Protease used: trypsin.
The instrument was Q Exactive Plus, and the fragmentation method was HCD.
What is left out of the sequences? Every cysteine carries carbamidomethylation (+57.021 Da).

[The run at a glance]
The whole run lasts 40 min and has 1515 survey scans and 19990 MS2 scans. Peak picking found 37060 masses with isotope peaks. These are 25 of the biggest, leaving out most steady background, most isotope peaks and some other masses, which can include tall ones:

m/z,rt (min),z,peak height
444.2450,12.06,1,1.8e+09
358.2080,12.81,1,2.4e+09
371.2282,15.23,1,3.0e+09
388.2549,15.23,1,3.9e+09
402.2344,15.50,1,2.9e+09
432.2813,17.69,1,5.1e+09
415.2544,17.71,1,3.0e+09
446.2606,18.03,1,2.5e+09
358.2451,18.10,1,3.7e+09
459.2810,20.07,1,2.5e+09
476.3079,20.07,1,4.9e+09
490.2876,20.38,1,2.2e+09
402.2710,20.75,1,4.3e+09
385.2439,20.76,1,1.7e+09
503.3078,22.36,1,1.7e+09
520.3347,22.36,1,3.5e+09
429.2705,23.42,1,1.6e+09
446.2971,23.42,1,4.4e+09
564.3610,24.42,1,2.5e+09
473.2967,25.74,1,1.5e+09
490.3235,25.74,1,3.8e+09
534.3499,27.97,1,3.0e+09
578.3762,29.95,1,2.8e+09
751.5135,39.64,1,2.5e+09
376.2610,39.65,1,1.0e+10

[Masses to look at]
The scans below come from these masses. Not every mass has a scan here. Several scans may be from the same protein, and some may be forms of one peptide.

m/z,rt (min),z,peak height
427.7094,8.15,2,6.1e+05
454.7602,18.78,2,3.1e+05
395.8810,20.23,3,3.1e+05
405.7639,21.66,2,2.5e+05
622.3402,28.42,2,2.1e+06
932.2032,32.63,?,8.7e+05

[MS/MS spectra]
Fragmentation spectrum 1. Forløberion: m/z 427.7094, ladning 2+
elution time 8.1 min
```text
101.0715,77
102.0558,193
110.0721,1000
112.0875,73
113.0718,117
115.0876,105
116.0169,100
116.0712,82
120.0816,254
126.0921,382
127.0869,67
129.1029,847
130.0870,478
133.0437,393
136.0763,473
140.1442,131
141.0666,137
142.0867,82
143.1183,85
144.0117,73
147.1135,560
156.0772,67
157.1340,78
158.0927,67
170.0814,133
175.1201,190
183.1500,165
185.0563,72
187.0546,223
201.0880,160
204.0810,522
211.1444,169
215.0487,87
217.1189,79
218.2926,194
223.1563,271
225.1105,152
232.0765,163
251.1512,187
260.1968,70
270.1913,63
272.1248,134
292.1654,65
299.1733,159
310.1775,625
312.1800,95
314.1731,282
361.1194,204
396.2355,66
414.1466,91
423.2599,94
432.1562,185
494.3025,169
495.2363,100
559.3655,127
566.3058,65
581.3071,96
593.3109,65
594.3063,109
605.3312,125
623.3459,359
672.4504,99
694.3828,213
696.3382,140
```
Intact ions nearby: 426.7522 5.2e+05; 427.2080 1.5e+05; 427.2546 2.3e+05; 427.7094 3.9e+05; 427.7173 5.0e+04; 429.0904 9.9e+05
Proposed sequence: ACEAIYK [0.99]
Annotated peaks: 102.0558 immonium E, 129.1029 y1-H2O, 130.0870 y1-NH3, 133.0437 immonium C(cam), 136.0763 immonium Y, 147.1135 y1, 204.0810 a2, 232.0765 b2, 292.1654 y2-H2O, 310.1775 y2, 314.1731 EAI internal, 361.1194 b3, 414.1466 b4-H2O, 423.2599 y3, 432.1562 b4, 494.3025 y4, 605.3312 y5-H2O, 623.3459 y5

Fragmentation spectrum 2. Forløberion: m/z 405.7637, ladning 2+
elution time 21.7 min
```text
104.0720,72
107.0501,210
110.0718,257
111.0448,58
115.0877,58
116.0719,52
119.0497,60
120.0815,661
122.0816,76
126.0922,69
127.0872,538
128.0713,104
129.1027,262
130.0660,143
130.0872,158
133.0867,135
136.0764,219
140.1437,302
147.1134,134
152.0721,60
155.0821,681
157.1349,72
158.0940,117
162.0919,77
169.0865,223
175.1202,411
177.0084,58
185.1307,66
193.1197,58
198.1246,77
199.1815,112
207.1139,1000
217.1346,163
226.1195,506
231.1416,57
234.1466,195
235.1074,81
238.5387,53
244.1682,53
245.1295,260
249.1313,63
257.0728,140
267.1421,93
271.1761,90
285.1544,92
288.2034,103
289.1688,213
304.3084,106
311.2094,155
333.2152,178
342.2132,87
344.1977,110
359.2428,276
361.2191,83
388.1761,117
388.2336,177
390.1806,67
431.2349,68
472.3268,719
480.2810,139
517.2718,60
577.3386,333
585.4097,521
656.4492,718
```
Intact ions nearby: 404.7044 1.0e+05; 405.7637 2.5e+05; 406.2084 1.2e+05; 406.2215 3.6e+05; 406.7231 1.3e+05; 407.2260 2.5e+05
Proposed sequence: GPALLALR [0.99]
Annotated peaks: 127.0872 a2, 155.0821 b2, 158.0940 y1-NH3, 175.1202 y1, 198.1246 a3, 226.1195 b3, 271.1761 y2-NH3, 288.2034 y2, 342.2132 y3-NH3, 359.2428 y3, 472.3268 y4, 585.4097 y5, 656.4492 y6

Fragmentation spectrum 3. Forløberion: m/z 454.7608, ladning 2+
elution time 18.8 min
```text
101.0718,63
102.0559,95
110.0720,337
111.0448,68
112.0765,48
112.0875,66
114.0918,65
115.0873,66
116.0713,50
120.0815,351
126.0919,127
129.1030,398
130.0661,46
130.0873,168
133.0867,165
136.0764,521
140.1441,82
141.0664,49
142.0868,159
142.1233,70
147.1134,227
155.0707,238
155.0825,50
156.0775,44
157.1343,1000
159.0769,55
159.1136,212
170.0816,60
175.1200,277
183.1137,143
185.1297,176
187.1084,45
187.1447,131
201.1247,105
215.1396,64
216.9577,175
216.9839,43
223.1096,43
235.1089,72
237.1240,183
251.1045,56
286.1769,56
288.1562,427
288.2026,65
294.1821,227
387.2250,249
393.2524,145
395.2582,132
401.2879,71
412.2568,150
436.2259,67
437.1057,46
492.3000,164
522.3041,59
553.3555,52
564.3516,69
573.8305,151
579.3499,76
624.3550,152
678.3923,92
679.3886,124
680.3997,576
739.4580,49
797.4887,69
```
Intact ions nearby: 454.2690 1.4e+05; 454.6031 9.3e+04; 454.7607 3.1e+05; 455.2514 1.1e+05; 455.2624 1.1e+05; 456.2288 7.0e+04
Proposed sequence: IATTEVFK [0.99]
Annotated peaks: 102.0559 immonium E, 120.0815 immonium F, 129.1030 y1-H2O, 130.0873 y1-NH3, 147.1134 y1, 157.1343 a2, 185.1297 b2, 286.1769 b3, 294.1821 y2, 387.2250 b4, 393.2524 y3

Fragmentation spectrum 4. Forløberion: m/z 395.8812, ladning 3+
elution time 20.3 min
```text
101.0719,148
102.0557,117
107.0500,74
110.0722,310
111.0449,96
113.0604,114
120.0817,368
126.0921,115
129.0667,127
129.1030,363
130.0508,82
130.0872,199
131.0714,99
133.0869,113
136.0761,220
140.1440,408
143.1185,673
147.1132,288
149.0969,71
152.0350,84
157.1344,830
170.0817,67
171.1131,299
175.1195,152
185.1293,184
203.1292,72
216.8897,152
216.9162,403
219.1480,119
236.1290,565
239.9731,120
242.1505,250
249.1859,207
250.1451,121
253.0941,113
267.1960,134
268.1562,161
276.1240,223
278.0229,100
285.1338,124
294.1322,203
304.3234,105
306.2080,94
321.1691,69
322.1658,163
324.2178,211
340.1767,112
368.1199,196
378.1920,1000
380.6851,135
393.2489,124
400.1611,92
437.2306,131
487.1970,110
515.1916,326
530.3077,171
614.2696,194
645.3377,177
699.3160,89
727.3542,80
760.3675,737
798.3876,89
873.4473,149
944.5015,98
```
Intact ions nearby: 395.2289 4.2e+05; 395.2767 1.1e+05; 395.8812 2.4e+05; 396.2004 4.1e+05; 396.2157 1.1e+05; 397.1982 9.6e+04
Proposed sequence: QLALDHFK(mal)K [0.99]
Annotated peaks: 101.0719 a1, 110.0722 immonium H, 120.0817 immonium F, 129.1030 y1-H2O, 130.0872 y1-NH3, 147.1132 y1, 242.1505 b2, 380.6851 y5 2+, 400.1611 DHF internal, 437.2306 y6 2+, 645.3377 y4, 760.3675 y5, 873.4473 y6

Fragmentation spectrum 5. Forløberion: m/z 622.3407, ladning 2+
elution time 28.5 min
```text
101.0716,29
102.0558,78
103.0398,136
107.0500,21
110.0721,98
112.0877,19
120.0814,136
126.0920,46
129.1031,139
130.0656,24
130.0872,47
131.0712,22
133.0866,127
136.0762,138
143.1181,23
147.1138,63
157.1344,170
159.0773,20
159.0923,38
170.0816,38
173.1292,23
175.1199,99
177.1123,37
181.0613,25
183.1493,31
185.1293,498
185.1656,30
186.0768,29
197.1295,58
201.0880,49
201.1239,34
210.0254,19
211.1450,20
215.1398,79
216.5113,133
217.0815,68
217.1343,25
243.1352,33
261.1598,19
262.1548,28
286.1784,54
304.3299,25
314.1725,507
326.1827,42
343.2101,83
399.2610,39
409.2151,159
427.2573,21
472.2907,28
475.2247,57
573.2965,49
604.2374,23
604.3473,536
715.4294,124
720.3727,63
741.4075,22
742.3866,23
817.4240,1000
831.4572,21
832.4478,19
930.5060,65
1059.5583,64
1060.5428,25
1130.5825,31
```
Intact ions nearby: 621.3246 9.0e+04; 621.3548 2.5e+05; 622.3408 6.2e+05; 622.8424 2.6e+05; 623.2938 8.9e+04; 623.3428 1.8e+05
Proposed sequence: LAELELWK(mal)R [0.60]
Annotated peaks: 102.0558 immonium E, 112.0877 immonium R-NH3, 157.1344 a2, 159.0923 immonium W, 175.1199 y1, 185.1293 b2, 201.0880 AE internal, 215.1398 EL-CO internal, 243.1352 EL internal, 286.1784 a3, 314.1725 b3, 399.2610 a4, 409.2151 y5 2+, 427.2573 b4, 817.4240 y5, 930.5060 y6, 1059.5583 y7, 1130.5825 y8

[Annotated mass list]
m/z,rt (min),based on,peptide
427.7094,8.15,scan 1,ACEAIYK
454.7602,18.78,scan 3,IATTEVFK
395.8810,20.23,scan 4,QLALDHFK(mal)K
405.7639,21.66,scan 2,GPALLALR
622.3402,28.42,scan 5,LAELELWK(mal)R (uncertain)
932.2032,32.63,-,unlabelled